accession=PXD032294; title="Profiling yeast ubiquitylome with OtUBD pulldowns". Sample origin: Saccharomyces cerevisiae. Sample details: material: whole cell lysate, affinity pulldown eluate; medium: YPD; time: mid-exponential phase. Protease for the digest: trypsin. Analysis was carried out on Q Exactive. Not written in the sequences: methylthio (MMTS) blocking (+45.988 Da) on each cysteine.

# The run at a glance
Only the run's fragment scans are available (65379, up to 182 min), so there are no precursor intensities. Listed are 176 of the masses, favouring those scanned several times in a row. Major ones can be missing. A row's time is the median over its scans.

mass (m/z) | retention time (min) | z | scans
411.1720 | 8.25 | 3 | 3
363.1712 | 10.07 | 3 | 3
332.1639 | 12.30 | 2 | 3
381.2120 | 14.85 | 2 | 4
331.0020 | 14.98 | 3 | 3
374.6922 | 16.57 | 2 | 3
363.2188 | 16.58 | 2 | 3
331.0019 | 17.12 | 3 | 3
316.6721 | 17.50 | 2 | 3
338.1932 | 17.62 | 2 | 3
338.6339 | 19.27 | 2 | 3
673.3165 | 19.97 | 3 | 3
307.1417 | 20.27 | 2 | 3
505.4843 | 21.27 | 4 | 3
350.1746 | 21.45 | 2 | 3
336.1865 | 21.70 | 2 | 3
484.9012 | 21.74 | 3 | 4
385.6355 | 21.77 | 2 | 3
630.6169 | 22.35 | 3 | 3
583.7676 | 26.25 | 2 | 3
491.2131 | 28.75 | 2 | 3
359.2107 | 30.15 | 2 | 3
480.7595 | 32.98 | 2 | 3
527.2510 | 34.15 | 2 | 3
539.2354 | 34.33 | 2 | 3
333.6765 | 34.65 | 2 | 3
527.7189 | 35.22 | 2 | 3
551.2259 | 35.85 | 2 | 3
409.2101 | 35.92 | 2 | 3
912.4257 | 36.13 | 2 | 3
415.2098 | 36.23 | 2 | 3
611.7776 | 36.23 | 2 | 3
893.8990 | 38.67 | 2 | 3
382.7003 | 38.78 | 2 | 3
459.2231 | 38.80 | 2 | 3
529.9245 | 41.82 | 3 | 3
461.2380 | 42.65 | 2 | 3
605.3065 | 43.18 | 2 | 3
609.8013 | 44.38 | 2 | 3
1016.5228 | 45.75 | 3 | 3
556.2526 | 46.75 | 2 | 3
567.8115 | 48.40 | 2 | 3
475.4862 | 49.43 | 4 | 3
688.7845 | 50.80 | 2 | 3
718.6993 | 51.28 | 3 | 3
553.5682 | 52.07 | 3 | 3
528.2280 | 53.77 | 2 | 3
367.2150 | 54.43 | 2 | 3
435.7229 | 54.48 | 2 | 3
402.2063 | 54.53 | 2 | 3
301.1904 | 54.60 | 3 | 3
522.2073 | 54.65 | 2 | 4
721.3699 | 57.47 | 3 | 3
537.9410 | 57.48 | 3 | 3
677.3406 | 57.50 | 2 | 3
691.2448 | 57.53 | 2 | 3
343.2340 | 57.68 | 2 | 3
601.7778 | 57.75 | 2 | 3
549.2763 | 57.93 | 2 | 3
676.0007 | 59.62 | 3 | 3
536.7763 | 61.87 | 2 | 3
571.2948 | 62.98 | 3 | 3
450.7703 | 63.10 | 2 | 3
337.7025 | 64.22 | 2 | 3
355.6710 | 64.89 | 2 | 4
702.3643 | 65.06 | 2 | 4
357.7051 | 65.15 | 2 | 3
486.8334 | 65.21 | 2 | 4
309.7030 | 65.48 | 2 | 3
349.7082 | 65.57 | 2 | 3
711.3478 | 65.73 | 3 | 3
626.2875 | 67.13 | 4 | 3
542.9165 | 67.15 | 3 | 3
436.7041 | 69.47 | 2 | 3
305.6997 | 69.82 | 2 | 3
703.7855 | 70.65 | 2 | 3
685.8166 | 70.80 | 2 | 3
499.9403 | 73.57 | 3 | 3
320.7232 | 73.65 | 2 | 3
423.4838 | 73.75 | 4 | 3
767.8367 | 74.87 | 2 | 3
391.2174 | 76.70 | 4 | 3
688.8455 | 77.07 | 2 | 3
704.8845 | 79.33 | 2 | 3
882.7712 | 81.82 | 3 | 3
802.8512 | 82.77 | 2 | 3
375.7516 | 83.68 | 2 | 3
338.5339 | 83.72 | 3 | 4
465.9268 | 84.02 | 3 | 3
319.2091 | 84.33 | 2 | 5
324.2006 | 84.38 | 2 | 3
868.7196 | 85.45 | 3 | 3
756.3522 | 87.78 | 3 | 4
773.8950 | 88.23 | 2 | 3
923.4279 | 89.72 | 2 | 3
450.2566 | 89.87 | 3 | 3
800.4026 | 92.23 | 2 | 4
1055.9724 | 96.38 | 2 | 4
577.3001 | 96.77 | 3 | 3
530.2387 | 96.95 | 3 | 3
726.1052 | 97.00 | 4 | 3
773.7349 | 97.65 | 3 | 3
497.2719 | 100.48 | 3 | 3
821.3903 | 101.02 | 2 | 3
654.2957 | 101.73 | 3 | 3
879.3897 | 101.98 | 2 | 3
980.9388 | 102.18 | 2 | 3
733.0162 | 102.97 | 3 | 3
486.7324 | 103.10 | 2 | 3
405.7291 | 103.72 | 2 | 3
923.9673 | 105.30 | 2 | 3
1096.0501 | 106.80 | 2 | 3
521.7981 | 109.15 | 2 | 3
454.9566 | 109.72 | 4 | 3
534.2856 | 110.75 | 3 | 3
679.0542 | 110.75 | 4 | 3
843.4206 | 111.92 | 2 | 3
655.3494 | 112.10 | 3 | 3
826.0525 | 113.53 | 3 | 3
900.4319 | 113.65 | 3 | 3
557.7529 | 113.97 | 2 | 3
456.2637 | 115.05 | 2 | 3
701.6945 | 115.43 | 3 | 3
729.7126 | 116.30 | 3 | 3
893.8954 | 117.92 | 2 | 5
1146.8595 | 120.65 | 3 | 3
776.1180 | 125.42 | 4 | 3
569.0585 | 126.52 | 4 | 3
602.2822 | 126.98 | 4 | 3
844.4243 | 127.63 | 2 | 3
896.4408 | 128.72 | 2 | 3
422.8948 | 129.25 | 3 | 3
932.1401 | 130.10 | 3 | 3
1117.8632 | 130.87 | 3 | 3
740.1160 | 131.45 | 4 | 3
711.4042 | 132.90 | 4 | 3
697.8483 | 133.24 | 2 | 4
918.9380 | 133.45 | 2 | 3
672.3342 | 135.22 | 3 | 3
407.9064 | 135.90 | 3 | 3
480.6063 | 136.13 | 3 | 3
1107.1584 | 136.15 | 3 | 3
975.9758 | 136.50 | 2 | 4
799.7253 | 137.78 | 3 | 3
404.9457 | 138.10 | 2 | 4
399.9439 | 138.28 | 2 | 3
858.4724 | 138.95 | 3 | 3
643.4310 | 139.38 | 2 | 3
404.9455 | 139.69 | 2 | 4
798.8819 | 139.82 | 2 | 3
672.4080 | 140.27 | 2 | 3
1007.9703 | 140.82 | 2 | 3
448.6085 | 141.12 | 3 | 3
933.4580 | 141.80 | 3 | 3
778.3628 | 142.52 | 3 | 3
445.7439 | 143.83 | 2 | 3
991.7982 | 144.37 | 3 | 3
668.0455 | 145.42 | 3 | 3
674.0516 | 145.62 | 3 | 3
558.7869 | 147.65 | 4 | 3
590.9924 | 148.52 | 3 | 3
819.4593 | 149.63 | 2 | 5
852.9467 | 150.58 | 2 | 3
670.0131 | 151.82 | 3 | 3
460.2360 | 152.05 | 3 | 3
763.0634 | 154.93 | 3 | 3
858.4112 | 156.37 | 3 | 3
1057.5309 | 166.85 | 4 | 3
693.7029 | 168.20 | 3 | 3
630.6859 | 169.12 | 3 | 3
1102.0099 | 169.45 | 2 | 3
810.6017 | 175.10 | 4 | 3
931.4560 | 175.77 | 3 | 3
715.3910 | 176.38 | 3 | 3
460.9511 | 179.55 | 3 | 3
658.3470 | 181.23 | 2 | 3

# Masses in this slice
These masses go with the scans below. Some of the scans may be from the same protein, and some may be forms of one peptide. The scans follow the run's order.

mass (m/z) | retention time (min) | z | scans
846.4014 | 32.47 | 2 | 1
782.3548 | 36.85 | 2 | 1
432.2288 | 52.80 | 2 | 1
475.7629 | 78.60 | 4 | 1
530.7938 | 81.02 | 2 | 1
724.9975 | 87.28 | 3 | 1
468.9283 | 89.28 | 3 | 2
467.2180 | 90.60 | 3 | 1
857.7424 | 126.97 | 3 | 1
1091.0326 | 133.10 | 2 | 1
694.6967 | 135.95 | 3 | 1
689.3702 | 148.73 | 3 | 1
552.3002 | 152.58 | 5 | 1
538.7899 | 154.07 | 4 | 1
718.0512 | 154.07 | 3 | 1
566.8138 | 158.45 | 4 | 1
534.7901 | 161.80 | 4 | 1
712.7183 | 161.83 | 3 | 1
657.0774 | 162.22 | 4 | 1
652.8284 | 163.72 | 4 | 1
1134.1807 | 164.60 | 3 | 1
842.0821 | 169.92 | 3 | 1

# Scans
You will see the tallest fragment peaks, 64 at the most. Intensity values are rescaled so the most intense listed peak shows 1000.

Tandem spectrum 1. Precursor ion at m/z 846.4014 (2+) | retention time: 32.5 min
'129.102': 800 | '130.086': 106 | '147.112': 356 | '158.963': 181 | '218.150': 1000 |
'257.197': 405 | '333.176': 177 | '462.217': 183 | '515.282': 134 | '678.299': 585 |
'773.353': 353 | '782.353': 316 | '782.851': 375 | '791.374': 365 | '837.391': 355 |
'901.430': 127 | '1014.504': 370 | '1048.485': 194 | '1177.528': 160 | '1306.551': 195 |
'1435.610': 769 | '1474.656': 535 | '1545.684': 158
Fragment ions:
| m/z | ion |
|---|---|
| 147.11 | y1 |
| 218.15 | y2 |
| 333.18 | y3 |
| 462.22 | y4 |
| 678.30 | y6 |
| 791.37 | y7 |
| 1048.49 | y9 |
| 1177.53 | y10 |
| 1306.55 | y11 |
| 1435.61 | y12 |
| 782.35 | y13++ |
| 257.20 | b2 |
| 515.28 | b4 |
| 773.35 | b6 |
| 901.43 | b7 |
| 1014.50 | b8 |
| 1474.66 | b12 |
| 1545.68 | b13 |
| 129.10 | y1-H2O |
| 130.09 | y1-NH3 |
| 837.39 | precursor-H2O++ |
| 782.85 | y13++ isotope |
Peptide call: KKEEEEQLSEEDAK [near certain]

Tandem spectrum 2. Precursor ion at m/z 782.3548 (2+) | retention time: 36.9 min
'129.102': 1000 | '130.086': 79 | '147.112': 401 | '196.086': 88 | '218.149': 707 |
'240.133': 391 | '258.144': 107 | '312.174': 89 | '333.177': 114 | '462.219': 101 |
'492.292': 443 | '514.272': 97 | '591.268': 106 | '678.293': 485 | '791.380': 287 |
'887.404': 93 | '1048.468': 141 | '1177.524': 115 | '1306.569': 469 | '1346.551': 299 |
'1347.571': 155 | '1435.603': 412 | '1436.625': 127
Compared with scan 1, the neutral mass is about 128.09 Da lighter. Recurring here: that scan's y3, y4, y6, y7, y9, y10, y11 and y12. Moved by the same mass: that scan's b12 to 1346.55 (b11 here).
Fragment ions:
| m/z | ion |
|---|---|
| 147.11 | y1 |
| 218.15 | y2 |
| 333.18 | y3 |
| 462.22 | y4 |
| 591.27 | y5 |
| 678.29 | y6 |
| 791.38 | y7 |
| 1048.47 | y9 |
| 1177.52 | y10 |
| 1306.57 | y11 |
| 1435.60 | y12 |
| 258.14 | b2 |
| 1346.55 | b11 |
| 129.10 | y1-H2O |
| 130.09 | y1-NH3 |
| 240.13 | b2-H2O |
Peptide call: KEEEEQLSEEDAK [near certain]

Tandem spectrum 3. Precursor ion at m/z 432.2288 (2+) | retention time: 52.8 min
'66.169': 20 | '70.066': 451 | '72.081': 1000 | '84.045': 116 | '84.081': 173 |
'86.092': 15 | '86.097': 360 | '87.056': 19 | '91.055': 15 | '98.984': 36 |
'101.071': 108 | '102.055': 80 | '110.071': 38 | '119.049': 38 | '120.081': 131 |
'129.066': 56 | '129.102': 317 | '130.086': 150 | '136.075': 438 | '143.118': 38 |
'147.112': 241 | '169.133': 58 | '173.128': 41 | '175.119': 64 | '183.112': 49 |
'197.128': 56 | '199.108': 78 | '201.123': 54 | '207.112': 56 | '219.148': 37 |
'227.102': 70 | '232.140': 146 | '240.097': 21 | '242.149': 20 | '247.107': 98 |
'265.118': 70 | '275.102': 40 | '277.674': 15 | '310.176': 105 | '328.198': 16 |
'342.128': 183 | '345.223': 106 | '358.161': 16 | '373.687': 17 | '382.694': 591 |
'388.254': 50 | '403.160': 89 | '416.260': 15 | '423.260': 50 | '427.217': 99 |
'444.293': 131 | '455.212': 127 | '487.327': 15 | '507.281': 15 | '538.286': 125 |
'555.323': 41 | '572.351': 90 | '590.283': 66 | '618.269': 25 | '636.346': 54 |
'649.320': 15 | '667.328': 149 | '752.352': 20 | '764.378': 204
Fragment ions:
| m/z | ion |
|---|---|
| 147.11 | y1 |
| 310.18 | y2 |
| 423.26 | y3 |
| 538.29 | y4 |
| 667.33 | y5 |
| 764.38 | y6 |
| 382.69 | y6++ |
| 197.13 | b2 |
| 129.10 | y1-H2O |
| 130.09 | y1-NH3 |
| 649.32 | y5-H2O |
| 373.69 | y6-H2O++ |
| 169.13 | a2 |
| 199.11 | internal-PE-CO |
| 227.10 | internal-PE |
| 342.13 | internal-PED |
| 358.16 | internal-EDI |
| 455.21 | internal-PEDI |
| 70.07 | imm P |
| 72.08 | imm V |
| 84.05 | imm E-H2O |
| 84.08 | imm K-NH3 |
| 86.10 | imm L/I |
| 102.06 | imm E |
| 136.08 | imm Y |
Peptide call: VPEDIYK [near certain]

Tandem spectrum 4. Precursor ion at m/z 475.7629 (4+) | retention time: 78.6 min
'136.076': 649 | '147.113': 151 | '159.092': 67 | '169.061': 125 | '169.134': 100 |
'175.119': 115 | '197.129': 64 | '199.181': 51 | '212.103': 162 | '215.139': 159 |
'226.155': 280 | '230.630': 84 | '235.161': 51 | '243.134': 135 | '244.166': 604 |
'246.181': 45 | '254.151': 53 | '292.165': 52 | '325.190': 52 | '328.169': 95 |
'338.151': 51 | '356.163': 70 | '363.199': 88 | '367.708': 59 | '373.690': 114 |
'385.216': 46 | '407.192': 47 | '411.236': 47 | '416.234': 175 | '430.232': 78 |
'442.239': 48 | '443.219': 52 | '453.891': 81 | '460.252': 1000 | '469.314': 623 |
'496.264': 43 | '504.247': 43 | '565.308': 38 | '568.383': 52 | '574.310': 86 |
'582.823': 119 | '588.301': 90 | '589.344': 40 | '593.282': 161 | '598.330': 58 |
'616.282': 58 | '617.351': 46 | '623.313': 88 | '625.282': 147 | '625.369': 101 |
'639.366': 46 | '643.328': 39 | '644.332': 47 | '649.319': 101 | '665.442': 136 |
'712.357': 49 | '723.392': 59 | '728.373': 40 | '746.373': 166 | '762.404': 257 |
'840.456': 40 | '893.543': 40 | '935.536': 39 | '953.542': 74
Fragment ions:
| m/z | ion |
|---|---|
| 175.12 | y1 |
| 363.20 | y3 |
| 460.25 | y4 |
| 230.63 | y4++ |
| 623.31 | y5 |
| 411.24 | b5 |
| 292.17 | b7++ |
| 712.36 | b8 |
| 840.46 | b9 |
| 953.54 | b10 |
| 582.82 | b12++ |
| 639.37 | b13++ |
| 442.24 | y4-H2O |
| 565.31 | b7-H2O |
| 935.54 | b10-H2O |
| 574.31 | b12-NH3++ |
| 212.10 | internal-GGP |
| 325.19 | internal-LPN |
| 430.23 | internal-TAEK |
| 136.08 | imm Y |
Peptide call: KGGPATAEKLPNIYPSTR [near certain]

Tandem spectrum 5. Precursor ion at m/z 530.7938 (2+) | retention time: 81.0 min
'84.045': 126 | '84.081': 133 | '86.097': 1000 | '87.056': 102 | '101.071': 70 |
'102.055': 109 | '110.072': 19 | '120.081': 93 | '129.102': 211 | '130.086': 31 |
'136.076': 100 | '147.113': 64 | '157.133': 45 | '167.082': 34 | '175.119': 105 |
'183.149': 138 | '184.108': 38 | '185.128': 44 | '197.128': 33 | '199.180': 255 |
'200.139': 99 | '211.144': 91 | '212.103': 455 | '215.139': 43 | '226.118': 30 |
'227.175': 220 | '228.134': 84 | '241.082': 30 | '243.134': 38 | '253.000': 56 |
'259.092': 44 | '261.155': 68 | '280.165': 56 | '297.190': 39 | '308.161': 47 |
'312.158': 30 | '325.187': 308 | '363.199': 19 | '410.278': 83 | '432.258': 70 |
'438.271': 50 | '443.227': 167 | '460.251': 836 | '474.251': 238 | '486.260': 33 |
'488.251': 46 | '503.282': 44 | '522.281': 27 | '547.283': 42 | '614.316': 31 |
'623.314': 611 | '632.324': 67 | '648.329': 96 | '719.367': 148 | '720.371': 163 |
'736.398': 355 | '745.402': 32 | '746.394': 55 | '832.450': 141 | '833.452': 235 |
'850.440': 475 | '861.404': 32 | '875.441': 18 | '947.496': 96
Against scan 4, this peptide measures about 839.45 Da lighter. Shared peaks include scan 4's y1, y3, y4 and y5.
Fragment ions:
| m/z | ion |
|---|---|
| 175.12 | y1 |
| 363.20 | y3 |
| 460.25 | y4 |
| 623.31 | y5 |
| 312.16 | y5++ |
| 736.40 | y6 |
| 850.44 | y7 |
| 947.50 | y8 |
| 474.25 | y8++ |
| 211.14 | b2 |
| 325.19 | b3 |
| 438.27 | b4 |
| 443.23 | y4-NH3 |
| 719.37 | y6-NH3 |
| 308.16 | b3-NH3 |
| 183.15 | a2 |
| 297.19 | a3 |
| 410.28 | a4 |
| 522.28 | precursor-NH3++ |
| 184.11 | internal-PN-CO |
| 200.14 | internal-NI-CO |
| 212.10 | internal-PN |
| 228.13 | internal-NI |
| 488.25 | internal-PNIY |
| 86.10 | imm L/I |
| 87.06 | imm N |
| 136.08 | imm Y |
Peptide call: LPNIYPSTR [near certain]

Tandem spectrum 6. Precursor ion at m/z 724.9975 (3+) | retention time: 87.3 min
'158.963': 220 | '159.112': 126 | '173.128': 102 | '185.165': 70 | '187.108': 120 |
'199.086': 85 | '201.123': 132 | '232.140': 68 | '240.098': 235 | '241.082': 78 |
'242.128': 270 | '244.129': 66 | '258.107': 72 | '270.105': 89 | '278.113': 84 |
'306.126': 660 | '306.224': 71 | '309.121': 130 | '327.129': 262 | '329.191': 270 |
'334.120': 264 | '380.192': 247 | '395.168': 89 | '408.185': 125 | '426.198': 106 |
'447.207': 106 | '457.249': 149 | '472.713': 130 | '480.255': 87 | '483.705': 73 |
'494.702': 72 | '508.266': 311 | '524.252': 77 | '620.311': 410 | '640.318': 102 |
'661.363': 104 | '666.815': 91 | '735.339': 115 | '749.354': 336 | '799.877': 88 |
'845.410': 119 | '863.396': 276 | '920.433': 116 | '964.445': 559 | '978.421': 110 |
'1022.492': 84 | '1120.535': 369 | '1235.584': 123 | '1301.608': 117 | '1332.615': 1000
Fragment ions:
| m/z | ion |
|---|---|
| 329.19 | y3 |
| 457.25 | y4 |
| 620.31 | y5 |
| 749.35 | y6 |
| 863.40 | y7 |
| 964.45 | y8 |
| 1120.54 | y10 |
| 1332.62 | y12 |
| 666.82 | y12++ |
| 735.34 | y13++ |
| 920.43 | y16++ |
| 334.12 | b2 |
| 447.21 | b3 |
| 306.13 | a2 |
| 173.13 | internal-VT-CO |
| 201.12 | internal-VT |
| 240.10 | internal-EQ-H2O |
| 258.11 | internal-EQ |
| 270.11 | internal-PDG |
| 395.17 | internal-EQH |
Peptide call: M[+15.9949]WLEQHPDGVTNEYQGPR [near certain]

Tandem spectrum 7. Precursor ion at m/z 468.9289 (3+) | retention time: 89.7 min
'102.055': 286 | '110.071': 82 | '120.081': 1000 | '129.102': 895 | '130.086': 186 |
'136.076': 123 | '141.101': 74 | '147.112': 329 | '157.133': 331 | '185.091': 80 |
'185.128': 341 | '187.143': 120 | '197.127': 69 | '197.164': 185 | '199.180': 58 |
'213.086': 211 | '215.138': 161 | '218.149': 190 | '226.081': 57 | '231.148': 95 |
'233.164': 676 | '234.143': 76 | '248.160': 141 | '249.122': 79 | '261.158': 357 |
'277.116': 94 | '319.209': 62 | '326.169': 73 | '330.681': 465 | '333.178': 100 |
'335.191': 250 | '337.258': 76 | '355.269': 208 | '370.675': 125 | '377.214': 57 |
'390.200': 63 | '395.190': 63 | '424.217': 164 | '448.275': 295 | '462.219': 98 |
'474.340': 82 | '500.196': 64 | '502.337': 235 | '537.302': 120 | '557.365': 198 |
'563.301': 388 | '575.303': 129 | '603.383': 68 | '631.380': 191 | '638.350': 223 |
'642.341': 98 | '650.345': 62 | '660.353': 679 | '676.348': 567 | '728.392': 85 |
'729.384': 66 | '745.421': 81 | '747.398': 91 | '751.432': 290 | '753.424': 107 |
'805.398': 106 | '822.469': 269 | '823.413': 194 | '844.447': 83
Fragment ions:
| m/z | ion |
|---|---|
| 147.11 | y1 |
| 248.16 | y2 |
| 335.19 | y3 |
| 448.28 | y4 |
| 563.30 | y5 |
| 660.35 | y6 |
| 330.68 | y6++ |
| 355.27 | b3 |
| 502.34 | b4 |
| 631.38 | b5 |
| 745.42 | b6 |
| 129.10 | y1-H2O |
| 130.09 | y1-NH3 |
| 642.34 | y6-H2O |
| 337.26 | b3-H2O |
| 728.39 | b6-NH3 |
| 474.34 | a4 |
| 603.38 | a5 |
| 326.17 | internal-PDL |
| 390.20 | internal-LFE |
| 102.06 | imm E |
| 120.08 | imm F |
Peptide call: KILFENPDLSTK [near certain]

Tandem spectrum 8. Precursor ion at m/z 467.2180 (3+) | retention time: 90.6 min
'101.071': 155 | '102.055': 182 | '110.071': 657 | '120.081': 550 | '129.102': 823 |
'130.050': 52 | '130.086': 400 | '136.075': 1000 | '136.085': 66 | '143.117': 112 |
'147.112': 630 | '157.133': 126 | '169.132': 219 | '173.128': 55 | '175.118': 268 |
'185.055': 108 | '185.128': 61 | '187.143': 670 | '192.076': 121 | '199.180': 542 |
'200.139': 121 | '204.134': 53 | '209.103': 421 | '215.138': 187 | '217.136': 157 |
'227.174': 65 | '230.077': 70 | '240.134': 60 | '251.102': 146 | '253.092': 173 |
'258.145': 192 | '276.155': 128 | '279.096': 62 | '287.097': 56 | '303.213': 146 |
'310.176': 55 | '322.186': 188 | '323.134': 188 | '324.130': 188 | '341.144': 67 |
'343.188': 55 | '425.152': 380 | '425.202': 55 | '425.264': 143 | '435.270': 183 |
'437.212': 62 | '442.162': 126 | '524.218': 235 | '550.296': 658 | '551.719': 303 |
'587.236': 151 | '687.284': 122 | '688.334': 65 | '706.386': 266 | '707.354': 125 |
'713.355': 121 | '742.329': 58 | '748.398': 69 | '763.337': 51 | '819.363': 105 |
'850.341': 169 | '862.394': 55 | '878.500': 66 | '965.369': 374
Fragment ions:
| m/z | ion |
|---|---|
| 147.11 | y1 |
| 276.16 | y2 |
| 425.15 | y3 |
| 524.22 | y4 |
| 687.28 | y5 |
| 850.34 | y6 |
| 965.37 | y7 |
| 551.72 | y8++ |
| 587.24 | y9++ |
| 227.17 | b2 |
| 435.27 | b4 |
| 550.30 | b5 |
| 713.36 | b6 |
| 129.10 | y1-H2O |
| 130.09 | y1-NH3 |
| 258.15 | y2-H2O |
| 199.18 | a2 |
| 157.13 | internal-LA-CO |
| 185.13 | internal-LA |
| 209.10 | internal-AH |
| 251.10 | internal-DY-CO |
| 253.09 | internal-HD |
| 279.10 | internal-DY |
| 322.19 | internal-LAH |
| 324.13 | internal-AHD |
| 437.21 | internal-LAHD |
| 442.16 | internal-DYY |
| 102.06 | imm E |
| 110.07 | imm H |
| 136.08 | imm Y |
Peptide call: LLAHDYYVCEK [near certain]

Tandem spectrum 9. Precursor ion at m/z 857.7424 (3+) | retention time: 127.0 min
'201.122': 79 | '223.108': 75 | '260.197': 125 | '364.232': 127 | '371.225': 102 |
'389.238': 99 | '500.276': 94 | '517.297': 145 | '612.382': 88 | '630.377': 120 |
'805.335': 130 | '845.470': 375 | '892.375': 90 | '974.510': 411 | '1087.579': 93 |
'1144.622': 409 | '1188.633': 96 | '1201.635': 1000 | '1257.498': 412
Fragment ions:
| m/z | ion |
|---|---|
| 260.20 | y2 |
| 389.24 | y3 |
| 517.30 | y4 |
| 630.38 | y5 |
| 845.47 | y7 |
| 974.51 | y8 |
| 1087.58 | y9 |
| 1144.62 | y10 |
| 1201.64 | y11 |
| 805.34 | b7 |
| 892.38 | b8 |
| 1257.50 | b11 |
| 371.23 | y3-H2O |
| 500.28 | y4-NH3 |
Peptide call: M[+15.9949]DKSPTESYSDIGGLESQIQEIK [near certain]

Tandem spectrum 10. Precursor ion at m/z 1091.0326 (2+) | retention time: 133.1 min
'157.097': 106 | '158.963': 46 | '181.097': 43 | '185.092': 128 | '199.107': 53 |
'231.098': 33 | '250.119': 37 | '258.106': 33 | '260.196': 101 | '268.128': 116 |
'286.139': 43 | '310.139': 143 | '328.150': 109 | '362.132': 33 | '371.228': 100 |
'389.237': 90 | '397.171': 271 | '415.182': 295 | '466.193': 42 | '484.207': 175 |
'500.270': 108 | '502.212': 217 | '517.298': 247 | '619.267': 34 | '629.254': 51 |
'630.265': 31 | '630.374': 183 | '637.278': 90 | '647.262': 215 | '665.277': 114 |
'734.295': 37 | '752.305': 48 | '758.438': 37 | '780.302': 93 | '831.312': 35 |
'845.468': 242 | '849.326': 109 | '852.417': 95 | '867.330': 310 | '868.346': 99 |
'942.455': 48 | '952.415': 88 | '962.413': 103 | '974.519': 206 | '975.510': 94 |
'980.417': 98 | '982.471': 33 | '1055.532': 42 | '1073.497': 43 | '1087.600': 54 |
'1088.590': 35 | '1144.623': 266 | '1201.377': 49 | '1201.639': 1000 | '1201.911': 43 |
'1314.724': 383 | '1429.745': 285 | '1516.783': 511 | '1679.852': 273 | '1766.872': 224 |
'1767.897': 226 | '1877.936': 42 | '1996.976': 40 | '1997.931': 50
Relative to scan 9, the neutral mass is about 390.15 Da lighter. Shared peaks include scan 9's y3, y4, y5, y7, y8, y9, y10 and y11. Moved by the same mass: that scan's b7 to 415.18 (b4 here), b8 to 502.21 (b5 here), b11 to 867.33 (b8 here).
Fragment ions:
| m/z | ion |
|---|---|
| 260.20 | y2 |
| 389.24 | y3 |
| 517.30 | y4 |
| 630.37 | y5 |
| 758.44 | y6 |
| 845.47 | y7 |
| 974.52 | y8 |
| 1087.60 | y9 |
| 1144.62 | y10 |
| 1201.64 | y11 |
| 1314.72 | y12 |
| 1429.75 | y13 |
| 1516.78 | y14 |
| 1679.85 | y15 |
| 1766.87 | y16 |
| 1996.98 | y18 |
| 185.09 | b2 |
| 286.14 | b3 |
| 415.18 | b4 |
| 502.21 | b5 |
| 665.28 | b6 |
| 752.31 | b7 |
| 867.33 | b8 |
| 980.42 | b9 |
| 371.23 | y3-H2O |
| 500.27 | y4-NH3 |
| 1877.94 | y17-H2O |
| 268.13 | b3-H2O |
| 397.17 | b4-H2O |
| 484.21 | b5-H2O |
| 647.26 | b6-H2O |
| 734.30 | b7-H2O |
| 849.33 | b8-H2O |
| 962.41 | b9-H2O |
| 157.10 | a2 |
| 637.28 | a6 |
| 181.10 | internal-PT-H2O |
| 199.11 | internal-PT |
| 231.10 | internal-TE |
| 258.11 | internal-QE |
| 310.14 | internal-PTE-H2O |
| 328.15 | internal-PTE |
Peptide call: SPTESYSDIGGLESQIQEIK [near certain]

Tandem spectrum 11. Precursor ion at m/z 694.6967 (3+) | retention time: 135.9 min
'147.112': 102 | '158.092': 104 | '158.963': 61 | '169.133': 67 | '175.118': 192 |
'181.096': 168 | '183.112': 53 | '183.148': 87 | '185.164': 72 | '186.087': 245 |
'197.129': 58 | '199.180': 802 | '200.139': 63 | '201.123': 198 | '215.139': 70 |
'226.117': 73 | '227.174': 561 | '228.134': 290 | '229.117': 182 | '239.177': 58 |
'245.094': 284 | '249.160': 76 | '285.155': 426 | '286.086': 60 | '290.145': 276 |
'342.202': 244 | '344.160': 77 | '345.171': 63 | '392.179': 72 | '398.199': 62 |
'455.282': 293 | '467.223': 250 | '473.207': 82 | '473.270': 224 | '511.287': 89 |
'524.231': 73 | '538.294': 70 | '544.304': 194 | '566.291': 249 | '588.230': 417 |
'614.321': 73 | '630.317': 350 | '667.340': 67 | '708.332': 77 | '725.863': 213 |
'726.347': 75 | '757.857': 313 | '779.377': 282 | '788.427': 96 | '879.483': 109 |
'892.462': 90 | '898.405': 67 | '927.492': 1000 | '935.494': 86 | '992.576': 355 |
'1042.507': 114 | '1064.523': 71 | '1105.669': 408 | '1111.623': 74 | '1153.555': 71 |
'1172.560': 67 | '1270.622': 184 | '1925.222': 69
Fragment ions:
| m/z | ion |
|---|---|
| 175.12 | y1 |
| 290.15 | y2 |
| 630.32 | y5 |
| 927.49 | y8 |
| 1042.51 | y9 |
| 1270.62 | y11 |
| 757.86 | y13++ |
| 227.17 | b2 |
| 455.28 | b4 |
| 158.09 | y1-NH3 |
| 725.86 | y13-CH4SO++ |
| 199.18 | a2 |
| 342.20 | internal-ILD |
| 344.16 | internal-PM[+15.9949]V |
| 473.21 | internal-DIPM[+15.9949] |
| 588.23 | internal-PM[+15.9949]VED |
Peptide call: LILDIPM[+15.9949]VEDPSLPKDDR [near certain]

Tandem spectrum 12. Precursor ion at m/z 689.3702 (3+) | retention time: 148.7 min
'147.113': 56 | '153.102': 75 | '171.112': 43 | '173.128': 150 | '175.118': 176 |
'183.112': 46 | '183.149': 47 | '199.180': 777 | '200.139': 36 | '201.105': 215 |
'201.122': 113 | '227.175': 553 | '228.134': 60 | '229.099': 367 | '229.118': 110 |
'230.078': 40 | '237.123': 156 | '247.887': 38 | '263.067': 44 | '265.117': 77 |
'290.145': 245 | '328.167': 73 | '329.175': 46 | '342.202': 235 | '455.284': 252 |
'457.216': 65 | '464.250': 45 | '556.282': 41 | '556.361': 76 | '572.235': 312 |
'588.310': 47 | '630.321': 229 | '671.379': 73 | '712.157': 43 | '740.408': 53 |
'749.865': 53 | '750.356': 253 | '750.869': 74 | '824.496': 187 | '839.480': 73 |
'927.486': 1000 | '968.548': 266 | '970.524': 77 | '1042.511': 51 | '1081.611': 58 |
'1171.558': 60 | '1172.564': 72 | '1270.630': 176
Compared with scan 11, this peptide measures about 15.98 Da lighter. Shared peaks include that scan's b2, b4, y1, y2, y5, y8, y9 and y11. Shifted by that mass, divided by the ion's charge: that scan's y13++ to 749.87.
Fragment ions:
| m/z | ion |
|---|---|
| 175.12 | y1 |
| 290.15 | y2 |
| 630.32 | y5 |
| 927.49 | y8 |
| 464.25 | y8++ |
| 1042.51 | y9 |
| 1171.56 | y10 |
| 1270.63 | y11 |
| 749.87 | y13++ |
| 227.18 | b2 |
| 455.28 | b4 |
| 199.18 | a2 |
| 173.13 | internal-SL-CO |
| 183.11 | internal-SL-H2O |
| 201.11 | internal-PM-CO |
| 201.12 | internal-SL |
| 229.10 | internal-PM |
| 229.12 | internal-LD |
| 328.17 | internal-PMV |
| 342.20 | internal-ILD |
| 572.24 | internal-PMVED |
| 1172.56 | y10 isotope |
Peptide call: LILDIPMVEDPSLPKDDR [very likely]

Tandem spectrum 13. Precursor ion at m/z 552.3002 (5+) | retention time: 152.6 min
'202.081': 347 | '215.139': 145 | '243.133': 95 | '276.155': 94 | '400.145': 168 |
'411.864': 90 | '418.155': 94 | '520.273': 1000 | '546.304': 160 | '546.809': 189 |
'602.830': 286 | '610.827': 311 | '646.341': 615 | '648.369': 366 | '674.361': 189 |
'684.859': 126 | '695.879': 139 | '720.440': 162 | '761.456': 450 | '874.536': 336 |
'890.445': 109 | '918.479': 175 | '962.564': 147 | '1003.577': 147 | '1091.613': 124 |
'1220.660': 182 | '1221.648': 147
Fragment ions:
| m/z | ion |
|---|---|
| 276.16 | y2 |
| 520.27 | y4 |
| 648.37 | y5 |
| 761.46 | y6 |
| 874.54 | y7 |
| 1003.58 | y8 |
| 602.83 | y10++ |
| 646.34 | y11++ |
| 695.88 | y12++ |
| 720.44 | b6 |
| 962.56 | b8 |
| 1091.61 | b9 |
| 546.30 | b9++ |
| 1220.66 | b10 |
| 610.83 | b10++ |
| 202.08 | internal-SN |
| 215.14 | internal-LE-CO |
| 243.13 | internal-LE |
| 418.16 | internal-SNSE |
| 546.81 | b9++ isotope |
Peptide call: IKDHLLLEEEFVSNSEILKPFEK [near certain]

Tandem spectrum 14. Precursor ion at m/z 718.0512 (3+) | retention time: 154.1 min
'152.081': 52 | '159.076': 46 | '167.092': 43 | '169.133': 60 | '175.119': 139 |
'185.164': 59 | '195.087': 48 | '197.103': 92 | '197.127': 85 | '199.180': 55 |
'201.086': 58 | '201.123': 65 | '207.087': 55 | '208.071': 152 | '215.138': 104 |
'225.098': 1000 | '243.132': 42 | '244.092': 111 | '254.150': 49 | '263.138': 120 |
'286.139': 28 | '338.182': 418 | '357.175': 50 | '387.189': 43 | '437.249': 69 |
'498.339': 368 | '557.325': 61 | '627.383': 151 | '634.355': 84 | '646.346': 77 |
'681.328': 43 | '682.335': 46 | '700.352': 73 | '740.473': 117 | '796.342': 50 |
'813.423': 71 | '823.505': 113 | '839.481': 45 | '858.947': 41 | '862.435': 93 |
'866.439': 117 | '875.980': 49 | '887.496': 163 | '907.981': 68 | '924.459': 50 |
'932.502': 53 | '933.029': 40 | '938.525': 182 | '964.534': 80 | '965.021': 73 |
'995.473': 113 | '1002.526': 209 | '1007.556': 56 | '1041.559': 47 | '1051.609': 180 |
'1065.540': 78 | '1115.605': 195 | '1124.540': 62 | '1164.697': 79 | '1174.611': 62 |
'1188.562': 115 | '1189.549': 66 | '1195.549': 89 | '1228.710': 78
Fragment ions:
| m/z | ion |
|---|---|
| 175.12 | y1 |
| 498.34 | y4 |
| 627.38 | y5 |
| 740.47 | y6 |
| 887.50 | y7 |
| 1002.53 | y8 |
| 1115.61 | y9 |
| 1228.71 | y10 |
| 907.98 | y15++ |
| 964.53 | y16++ |
| 225.10 | b2 |
| 338.18 | b3 |
| 437.25 | b4 |
| 681.33 | b6 |
| 796.34 | b7 |
| 924.46 | b8 |
| 823.51 | y7-CH4SO |
| 938.53 | y8-CH4SO |
| 1051.61 | y9-CH4SO |
| 1164.70 | y10-CH4SO |
| 875.98 | y15-CH4SO++ |
| 207.09 | b2-H2O |
| 197.10 | a2 |
| 215.14 | internal-LE-CO |
| 243.13 | internal-LE |
Peptide call: SHIVDEDKLLDM[+15.9949]LEPLLR [near certain]

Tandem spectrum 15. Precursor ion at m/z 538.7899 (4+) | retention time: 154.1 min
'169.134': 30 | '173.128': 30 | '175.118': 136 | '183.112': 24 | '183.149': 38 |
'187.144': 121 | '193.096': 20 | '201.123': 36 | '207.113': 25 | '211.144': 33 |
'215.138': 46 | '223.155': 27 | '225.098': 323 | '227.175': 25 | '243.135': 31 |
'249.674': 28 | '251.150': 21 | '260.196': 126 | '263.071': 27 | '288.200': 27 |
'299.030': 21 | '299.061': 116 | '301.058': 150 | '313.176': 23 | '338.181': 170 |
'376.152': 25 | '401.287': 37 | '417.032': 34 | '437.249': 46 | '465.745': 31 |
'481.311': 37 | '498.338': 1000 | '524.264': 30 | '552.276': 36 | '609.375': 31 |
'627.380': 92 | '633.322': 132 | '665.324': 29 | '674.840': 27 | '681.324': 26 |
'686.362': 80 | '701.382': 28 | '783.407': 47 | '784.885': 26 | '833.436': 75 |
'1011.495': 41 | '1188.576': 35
The same neutral mass as scan 14, at another charge and at about the same time. The peaks in common include that scan's b2, b3, b4, b6, y1, y4 and y5.
Fragment ions:
| m/z | ion |
|---|---|
| 175.12 | y1 |
| 288.20 | y2 |
| 401.29 | y3 |
| 498.34 | y4 |
| 249.67 | y4++ |
| 627.38 | y5 |
| 225.10 | b2 |
| 338.18 | b3 |
| 437.25 | b4 |
| 552.28 | b5 |
| 681.32 | b6 |
| 633.32 | b11++ |
| 481.31 | y4-NH3 |
| 609.38 | y5-H2O |
| 183.15 | internal-PL-CO |
| 211.14 | internal-PL |
| 215.14 | internal-LE-CO |
| 223.16 | internal-HI-CO |
| 227.18 | internal-LL |
| 243.14 | internal-LE |
| 251.15 | internal-HI |
| 263.07 | internal-DM[+15.9949] |
| 376.15 | internal-LDM[+15.9949] |
Peptide call: SHIVDEDKLLDM[+15.9949]LEPLLR [near certain]

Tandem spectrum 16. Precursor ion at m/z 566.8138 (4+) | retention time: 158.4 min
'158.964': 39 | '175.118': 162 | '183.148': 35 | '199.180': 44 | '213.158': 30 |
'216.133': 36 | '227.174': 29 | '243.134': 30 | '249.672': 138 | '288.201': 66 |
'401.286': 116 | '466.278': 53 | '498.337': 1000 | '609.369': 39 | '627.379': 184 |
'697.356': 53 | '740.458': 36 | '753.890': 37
Against scan 14, this peptide measures about 112.09 Da heavier. The peaks in common include that scan's y1, y4, y5 and y6.
Fragment ions:
| m/z | ion |
|---|---|
| 175.12 | y1 |
| 288.20 | y2 |
| 401.29 | y3 |
| 498.34 | y4 |
| 249.67 | y4++ |
| 627.38 | y5 |
| 740.46 | y6 |
| 216.13 | b2 |
| 466.28 | b4 |
| 609.37 | y5-H2O |
| 199.18 | internal-LL-CO |
| 213.16 | internal-IV |
| 227.17 | internal-LL |
| 243.13 | internal-LE |
Peptide call: KSHIVDEDKLLDMLEPLLR [very likely]

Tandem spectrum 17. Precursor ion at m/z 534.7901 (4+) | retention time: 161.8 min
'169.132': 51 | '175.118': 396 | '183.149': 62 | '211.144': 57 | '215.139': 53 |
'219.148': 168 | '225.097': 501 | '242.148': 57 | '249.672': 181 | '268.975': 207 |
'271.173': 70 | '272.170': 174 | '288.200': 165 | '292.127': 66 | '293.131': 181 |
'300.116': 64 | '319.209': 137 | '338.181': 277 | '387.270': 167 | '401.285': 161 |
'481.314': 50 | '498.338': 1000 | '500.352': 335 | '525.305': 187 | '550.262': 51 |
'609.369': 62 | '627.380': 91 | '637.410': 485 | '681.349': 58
Against scan 15, the neutral mass is about 16.00 Da lighter. Shared peaks include that scan's b2, b3, y1, y2, y3, y4, y4++ and y5.
Fragment ions:
| m/z | ion |
|---|---|
| 175.12 | y1 |
| 288.20 | y2 |
| 401.29 | y3 |
| 498.34 | y4 |
| 249.67 | y4++ |
| 627.38 | y5 |
| 225.10 | b2 |
| 338.18 | b3 |
| 271.17 | y2-NH3 |
| 481.31 | y4-NH3 |
| 609.37 | y5-H2O |
| 183.15 | internal-PL-CO |
| 211.14 | internal-PL |
Peptide call: SHIVDEDKLLDMLEPLLR [very likely]

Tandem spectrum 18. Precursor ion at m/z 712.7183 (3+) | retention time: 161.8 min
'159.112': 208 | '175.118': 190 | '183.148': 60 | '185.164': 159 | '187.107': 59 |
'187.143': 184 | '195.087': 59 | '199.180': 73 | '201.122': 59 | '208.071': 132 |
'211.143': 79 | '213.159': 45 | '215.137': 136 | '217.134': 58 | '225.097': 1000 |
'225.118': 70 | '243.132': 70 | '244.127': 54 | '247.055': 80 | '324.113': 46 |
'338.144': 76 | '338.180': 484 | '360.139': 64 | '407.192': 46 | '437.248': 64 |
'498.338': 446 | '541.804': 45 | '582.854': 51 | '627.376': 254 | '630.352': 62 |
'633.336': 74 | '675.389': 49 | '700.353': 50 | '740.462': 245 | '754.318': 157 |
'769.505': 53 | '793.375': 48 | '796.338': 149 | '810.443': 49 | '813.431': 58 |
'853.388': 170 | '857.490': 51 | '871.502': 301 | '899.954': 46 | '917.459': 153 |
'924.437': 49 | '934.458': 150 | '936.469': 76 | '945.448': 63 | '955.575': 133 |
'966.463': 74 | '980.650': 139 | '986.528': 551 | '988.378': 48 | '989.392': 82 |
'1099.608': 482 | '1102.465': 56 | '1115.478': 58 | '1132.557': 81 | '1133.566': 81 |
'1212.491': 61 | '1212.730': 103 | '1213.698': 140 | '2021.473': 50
The same neutral mass as scan 17, in a different charge state and at about the same time. The peaks in common include scan 17's b2, b3, y1, y4 and y5.
Fragment ions:
| m/z | ion |
|---|---|
| 175.12 | y1 |
| 498.34 | y4 |
| 627.38 | y5 |
| 740.46 | y6 |
| 871.50 | y7 |
| 986.53 | y8 |
| 1099.61 | y9 |
| 225.10 | b2 |
| 338.18 | b3 |
| 437.25 | b4 |
| 796.34 | b7 |
| 924.44 | b8 |
| 183.15 | internal-PL-CO |
| 185.16 | internal-IV-CO |
| 211.14 | internal-PL |
| 213.16 | internal-IV |
| 215.14 | internal-LE-CO |
| 243.13 | internal-LE |
| 244.13 | internal-DK |
Peptide call: SHIVDEDKLLDMLEPLLR [near certain]

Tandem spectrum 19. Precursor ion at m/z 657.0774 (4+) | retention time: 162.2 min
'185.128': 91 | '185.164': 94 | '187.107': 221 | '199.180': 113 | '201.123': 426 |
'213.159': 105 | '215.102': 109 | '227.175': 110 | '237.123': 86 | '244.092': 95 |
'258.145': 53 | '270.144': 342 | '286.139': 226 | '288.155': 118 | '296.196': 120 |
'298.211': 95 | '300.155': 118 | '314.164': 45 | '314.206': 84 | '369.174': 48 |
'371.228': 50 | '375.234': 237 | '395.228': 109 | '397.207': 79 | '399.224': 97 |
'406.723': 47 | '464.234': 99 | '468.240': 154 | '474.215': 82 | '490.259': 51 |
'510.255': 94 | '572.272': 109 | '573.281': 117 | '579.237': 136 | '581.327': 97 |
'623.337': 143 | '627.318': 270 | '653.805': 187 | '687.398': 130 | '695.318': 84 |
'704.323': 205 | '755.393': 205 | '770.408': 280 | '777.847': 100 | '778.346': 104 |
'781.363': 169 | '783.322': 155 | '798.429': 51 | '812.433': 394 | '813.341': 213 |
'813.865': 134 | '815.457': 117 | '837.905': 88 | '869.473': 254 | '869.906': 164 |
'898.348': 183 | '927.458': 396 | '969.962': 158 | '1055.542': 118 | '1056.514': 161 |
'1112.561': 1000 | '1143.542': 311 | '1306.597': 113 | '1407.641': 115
Fragment ions:
| m/z | ion |
|---|---|
| 375.23 | y3 |
| 490.26 | y4 |
| 627.32 | y5 |
| 314.16 | y5++ |
| 812.43 | y7 |
| 406.72 | y7++ |
| 927.46 | y8 |
| 464.23 | y8++ |
| 1056.51 | y9 |
| 1143.54 | y10 |
| 572.27 | y10++ |
| 1306.60 | y11 |
| 653.81 | y11++ |
| 1407.64 | y12 |
| 704.32 | y12++ |
| 777.85 | y13++ |
| 869.91 | y15++ |
| 969.96 | y17++ |
| 288.16 | b3 |
| 474.22 | b5 |
| 573.28 | b6 |
| 237.12 | y4-NH3++ |
| 695.32 | y12-H2O++ |
| 837.91 | y15-CH4SO++ |
| 270.14 | b3-H2O |
| 755.39 | b8-H2O |
| 185.13 | internal-LA |
| 185.16 | internal-VL-CO |
| 187.11 | internal-DV-CO |
| 199.18 | internal-IL-CO |
| 201.12 | internal-SL |
| 213.16 | internal-VL |
| 215.10 | internal-DV |
| 227.18 | internal-IL |
| 286.14 | internal-ADV |
| 296.20 | internal-LSI-H2O |
| 298.21 | internal-ILA |
| 300.16 | internal-LAD |
| 314.21 | internal-LSI |
| 399.22 | internal-LADV |
| 778.35 | y13++ isotope |
Peptide call: SSLADVLSILAM[+15.9949]TYSEN[+0.9840]GKHDSLR isolated at M+1 [very likely]

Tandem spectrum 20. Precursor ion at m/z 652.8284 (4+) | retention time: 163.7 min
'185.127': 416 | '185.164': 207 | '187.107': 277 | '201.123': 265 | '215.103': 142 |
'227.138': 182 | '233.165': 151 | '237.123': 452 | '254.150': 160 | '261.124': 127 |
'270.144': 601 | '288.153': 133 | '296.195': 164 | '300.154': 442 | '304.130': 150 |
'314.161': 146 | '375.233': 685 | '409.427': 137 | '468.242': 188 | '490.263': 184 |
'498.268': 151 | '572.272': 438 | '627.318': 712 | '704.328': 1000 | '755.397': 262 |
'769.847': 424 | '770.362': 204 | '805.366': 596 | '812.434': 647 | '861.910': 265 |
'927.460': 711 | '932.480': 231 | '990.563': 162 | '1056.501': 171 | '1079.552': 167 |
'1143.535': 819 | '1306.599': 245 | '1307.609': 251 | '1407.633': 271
Fragment ions:
| m/z | ion |
|---|---|
| 375.23 | y3 |
| 490.26 | y4 |
| 627.32 | y5 |
| 314.16 | y5++ |
| 812.43 | y7 |
| 927.46 | y8 |
| 1056.50 | y9 |
| 1143.54 | y10 |
| 572.27 | y10++ |
| 1306.60 | y11 |
| 1407.63 | y12 |
| 704.33 | y12++ |
| 769.85 | y13++ |
| 805.37 | y14++ |
| 861.91 | y15++ |
| 288.15 | b3 |
| 237.12 | y4-NH3++ |
| 270.14 | b3-H2O |
| 755.40 | b8-H2O |
| 185.13 | internal-LA |
| 187.11 | internal-DV-CO |
| 201.12 | internal-SL |
| 215.10 | internal-DV |
| 300.15 | internal-LAD |
| 304.13 | internal-AMT |
| 1307.61 | y11 isotope |
Peptide call: SSLADVLSILAMTYSEN[+0.9840]GKHDSLR [near certain]

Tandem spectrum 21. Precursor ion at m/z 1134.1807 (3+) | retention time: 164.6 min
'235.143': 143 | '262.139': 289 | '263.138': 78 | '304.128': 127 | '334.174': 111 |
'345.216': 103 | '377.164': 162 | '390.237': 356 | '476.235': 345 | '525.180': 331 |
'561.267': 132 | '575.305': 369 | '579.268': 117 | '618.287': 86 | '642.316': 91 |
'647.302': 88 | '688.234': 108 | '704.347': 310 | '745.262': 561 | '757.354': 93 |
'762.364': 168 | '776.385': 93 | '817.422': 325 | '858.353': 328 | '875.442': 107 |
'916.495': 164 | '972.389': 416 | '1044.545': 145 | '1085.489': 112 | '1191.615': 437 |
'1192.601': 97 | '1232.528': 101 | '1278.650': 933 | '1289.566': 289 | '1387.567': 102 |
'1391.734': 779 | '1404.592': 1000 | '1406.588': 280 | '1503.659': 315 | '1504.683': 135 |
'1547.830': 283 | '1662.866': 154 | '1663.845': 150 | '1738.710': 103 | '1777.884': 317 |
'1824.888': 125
Fragment ions:
| m/z | ion |
|---|---|
| 262.14 | y2 |
| 525.18 | y4 |
| 688.23 | y5 |
| 745.26 | y6 |
| 858.35 | y7 |
| 972.39 | y8 |
| 1085.49 | y9 |
| 1232.53 | y10 |
| 1289.57 | y11 |
| 1404.59 | y12 |
| 1503.66 | y13 |
| 334.17 | b3 |
| 579.27 | b6 |
| 1387.57 | y12-NH3 |
| 561.27 | b6-H2O |
| 618.29 | b7-H2O |
Peptide call: SVFSSAGLDSAQQNLASSFVN[+0.9840]GFLNLGYCNDK [very likely]

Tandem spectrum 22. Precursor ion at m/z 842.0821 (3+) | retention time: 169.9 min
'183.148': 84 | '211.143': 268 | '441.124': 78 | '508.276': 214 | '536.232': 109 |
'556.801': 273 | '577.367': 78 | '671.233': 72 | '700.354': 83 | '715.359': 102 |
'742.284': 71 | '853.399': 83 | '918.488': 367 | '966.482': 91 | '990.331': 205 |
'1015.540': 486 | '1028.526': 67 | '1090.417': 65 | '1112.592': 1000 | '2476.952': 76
Fragment ions:
| m/z | ion |
|---|---|
| 577.37 | y5 |
| 918.49 | y8 |
| 1015.54 | y9 |
| 508.28 | y9++ |
| 1112.59 | y10 |
| 556.80 | y10++ |
| 671.23 | b5 |
| 990.33 | b8 |
| 183.15 | internal-PL-CO |
| 211.14 | internal-PL |
| 441.12 | internal-CQY |
| 536.23 | internal-PPPED |
Peptide call: VCQYMVACVPLLPPPEDVAFLK [very likely]

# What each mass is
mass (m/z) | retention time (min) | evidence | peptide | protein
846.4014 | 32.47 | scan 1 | KKEEEEQLSEEDAK | RPN1
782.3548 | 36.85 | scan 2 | KEEEEQLSEEDAK | RPN1
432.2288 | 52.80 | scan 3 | VPEDIYK | RPN1
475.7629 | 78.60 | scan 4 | KGGPATAEKLPNIYPSTR | RPT2
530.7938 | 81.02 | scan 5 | LPNIYPSTR | RPT2
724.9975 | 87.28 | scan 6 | M[+15.9949]WLEQHPDGVTNEYQGPR | FAP7
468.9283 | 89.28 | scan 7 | KILFENPDLSTK | RPT2
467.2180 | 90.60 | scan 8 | LLAHDYYVCEK | CEG1
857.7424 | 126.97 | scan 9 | M[+15.9949]DKSPTESYSDIGGLESQIQEIK | RPT2
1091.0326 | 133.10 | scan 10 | SPTESYSDIGGLESQIQEIK | RPT2
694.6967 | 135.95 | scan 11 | LILDIPM[+15.9949]VEDPSLPKDDR | CEG1
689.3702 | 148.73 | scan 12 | LILDIPMVEDPSLPKDDR | CEG1
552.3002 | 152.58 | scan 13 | IKDHLLLEEEFVSNSEILKPFEK | RPT2
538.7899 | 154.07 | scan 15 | SHIVDEDKLLDM[+15.9949]LEPLLR | FAP7
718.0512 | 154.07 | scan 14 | SHIVDEDKLLDM[+15.9949]LEPLLR | FAP7
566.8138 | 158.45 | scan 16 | KSHIVDEDKLLDMLEPLLR | FAP7
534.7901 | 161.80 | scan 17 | SHIVDEDKLLDMLEPLLR | FAP7
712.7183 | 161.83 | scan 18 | SHIVDEDKLLDMLEPLLR | FAP7
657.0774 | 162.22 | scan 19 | SSLADVLSILAM[+15.9949]TYSEN[+0.9840]GKHDSLR isolated at M+1 | RPN1
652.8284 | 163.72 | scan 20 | SSLADVLSILAMTYSEN[+0.9840]GKHDSLR | RPN1
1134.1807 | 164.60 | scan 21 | SVFSSAGLDSAQQNLASSFVN[+0.9840]GFLNLGYCNDK | RPN1
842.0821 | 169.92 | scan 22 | VCQYMVACVPLLPPPEDVAFLK | RPN1

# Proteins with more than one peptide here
- Scans 1, 2, 3, 19, 20, 21 and 22: 6 peptides of 26S proteasome regulatory subunit RPN1 (RPN1, P38764). These scans cover residues 31-44, 113-136, 245-266, 353-359 and 367-398 of its 993 residues.
- Scans 4, 5, 7, 9, 10 and 13: 6 peptides of 26S proteasome regulatory subunit 4 homolog (RPT2, P40327). These scans cover residues 37-54, 65-87, 173-195 and 347-358 of its 437 residues.
- Scans 6, 14, 15, 16, 17 and 18: 3 peptides of Adenylate kinase isoenzyme 6 homolog FAP7 (FAP7, Q12055). These scans cover residues 57-75 and 170-187 of its 197 residues.
- Scans 8, 11 and 12: 2 peptides of mRNA-capping enzyme subunit alpha (CEG1, Q01159). These scans cover residues 60-70 and 260-277 of its 459 residues.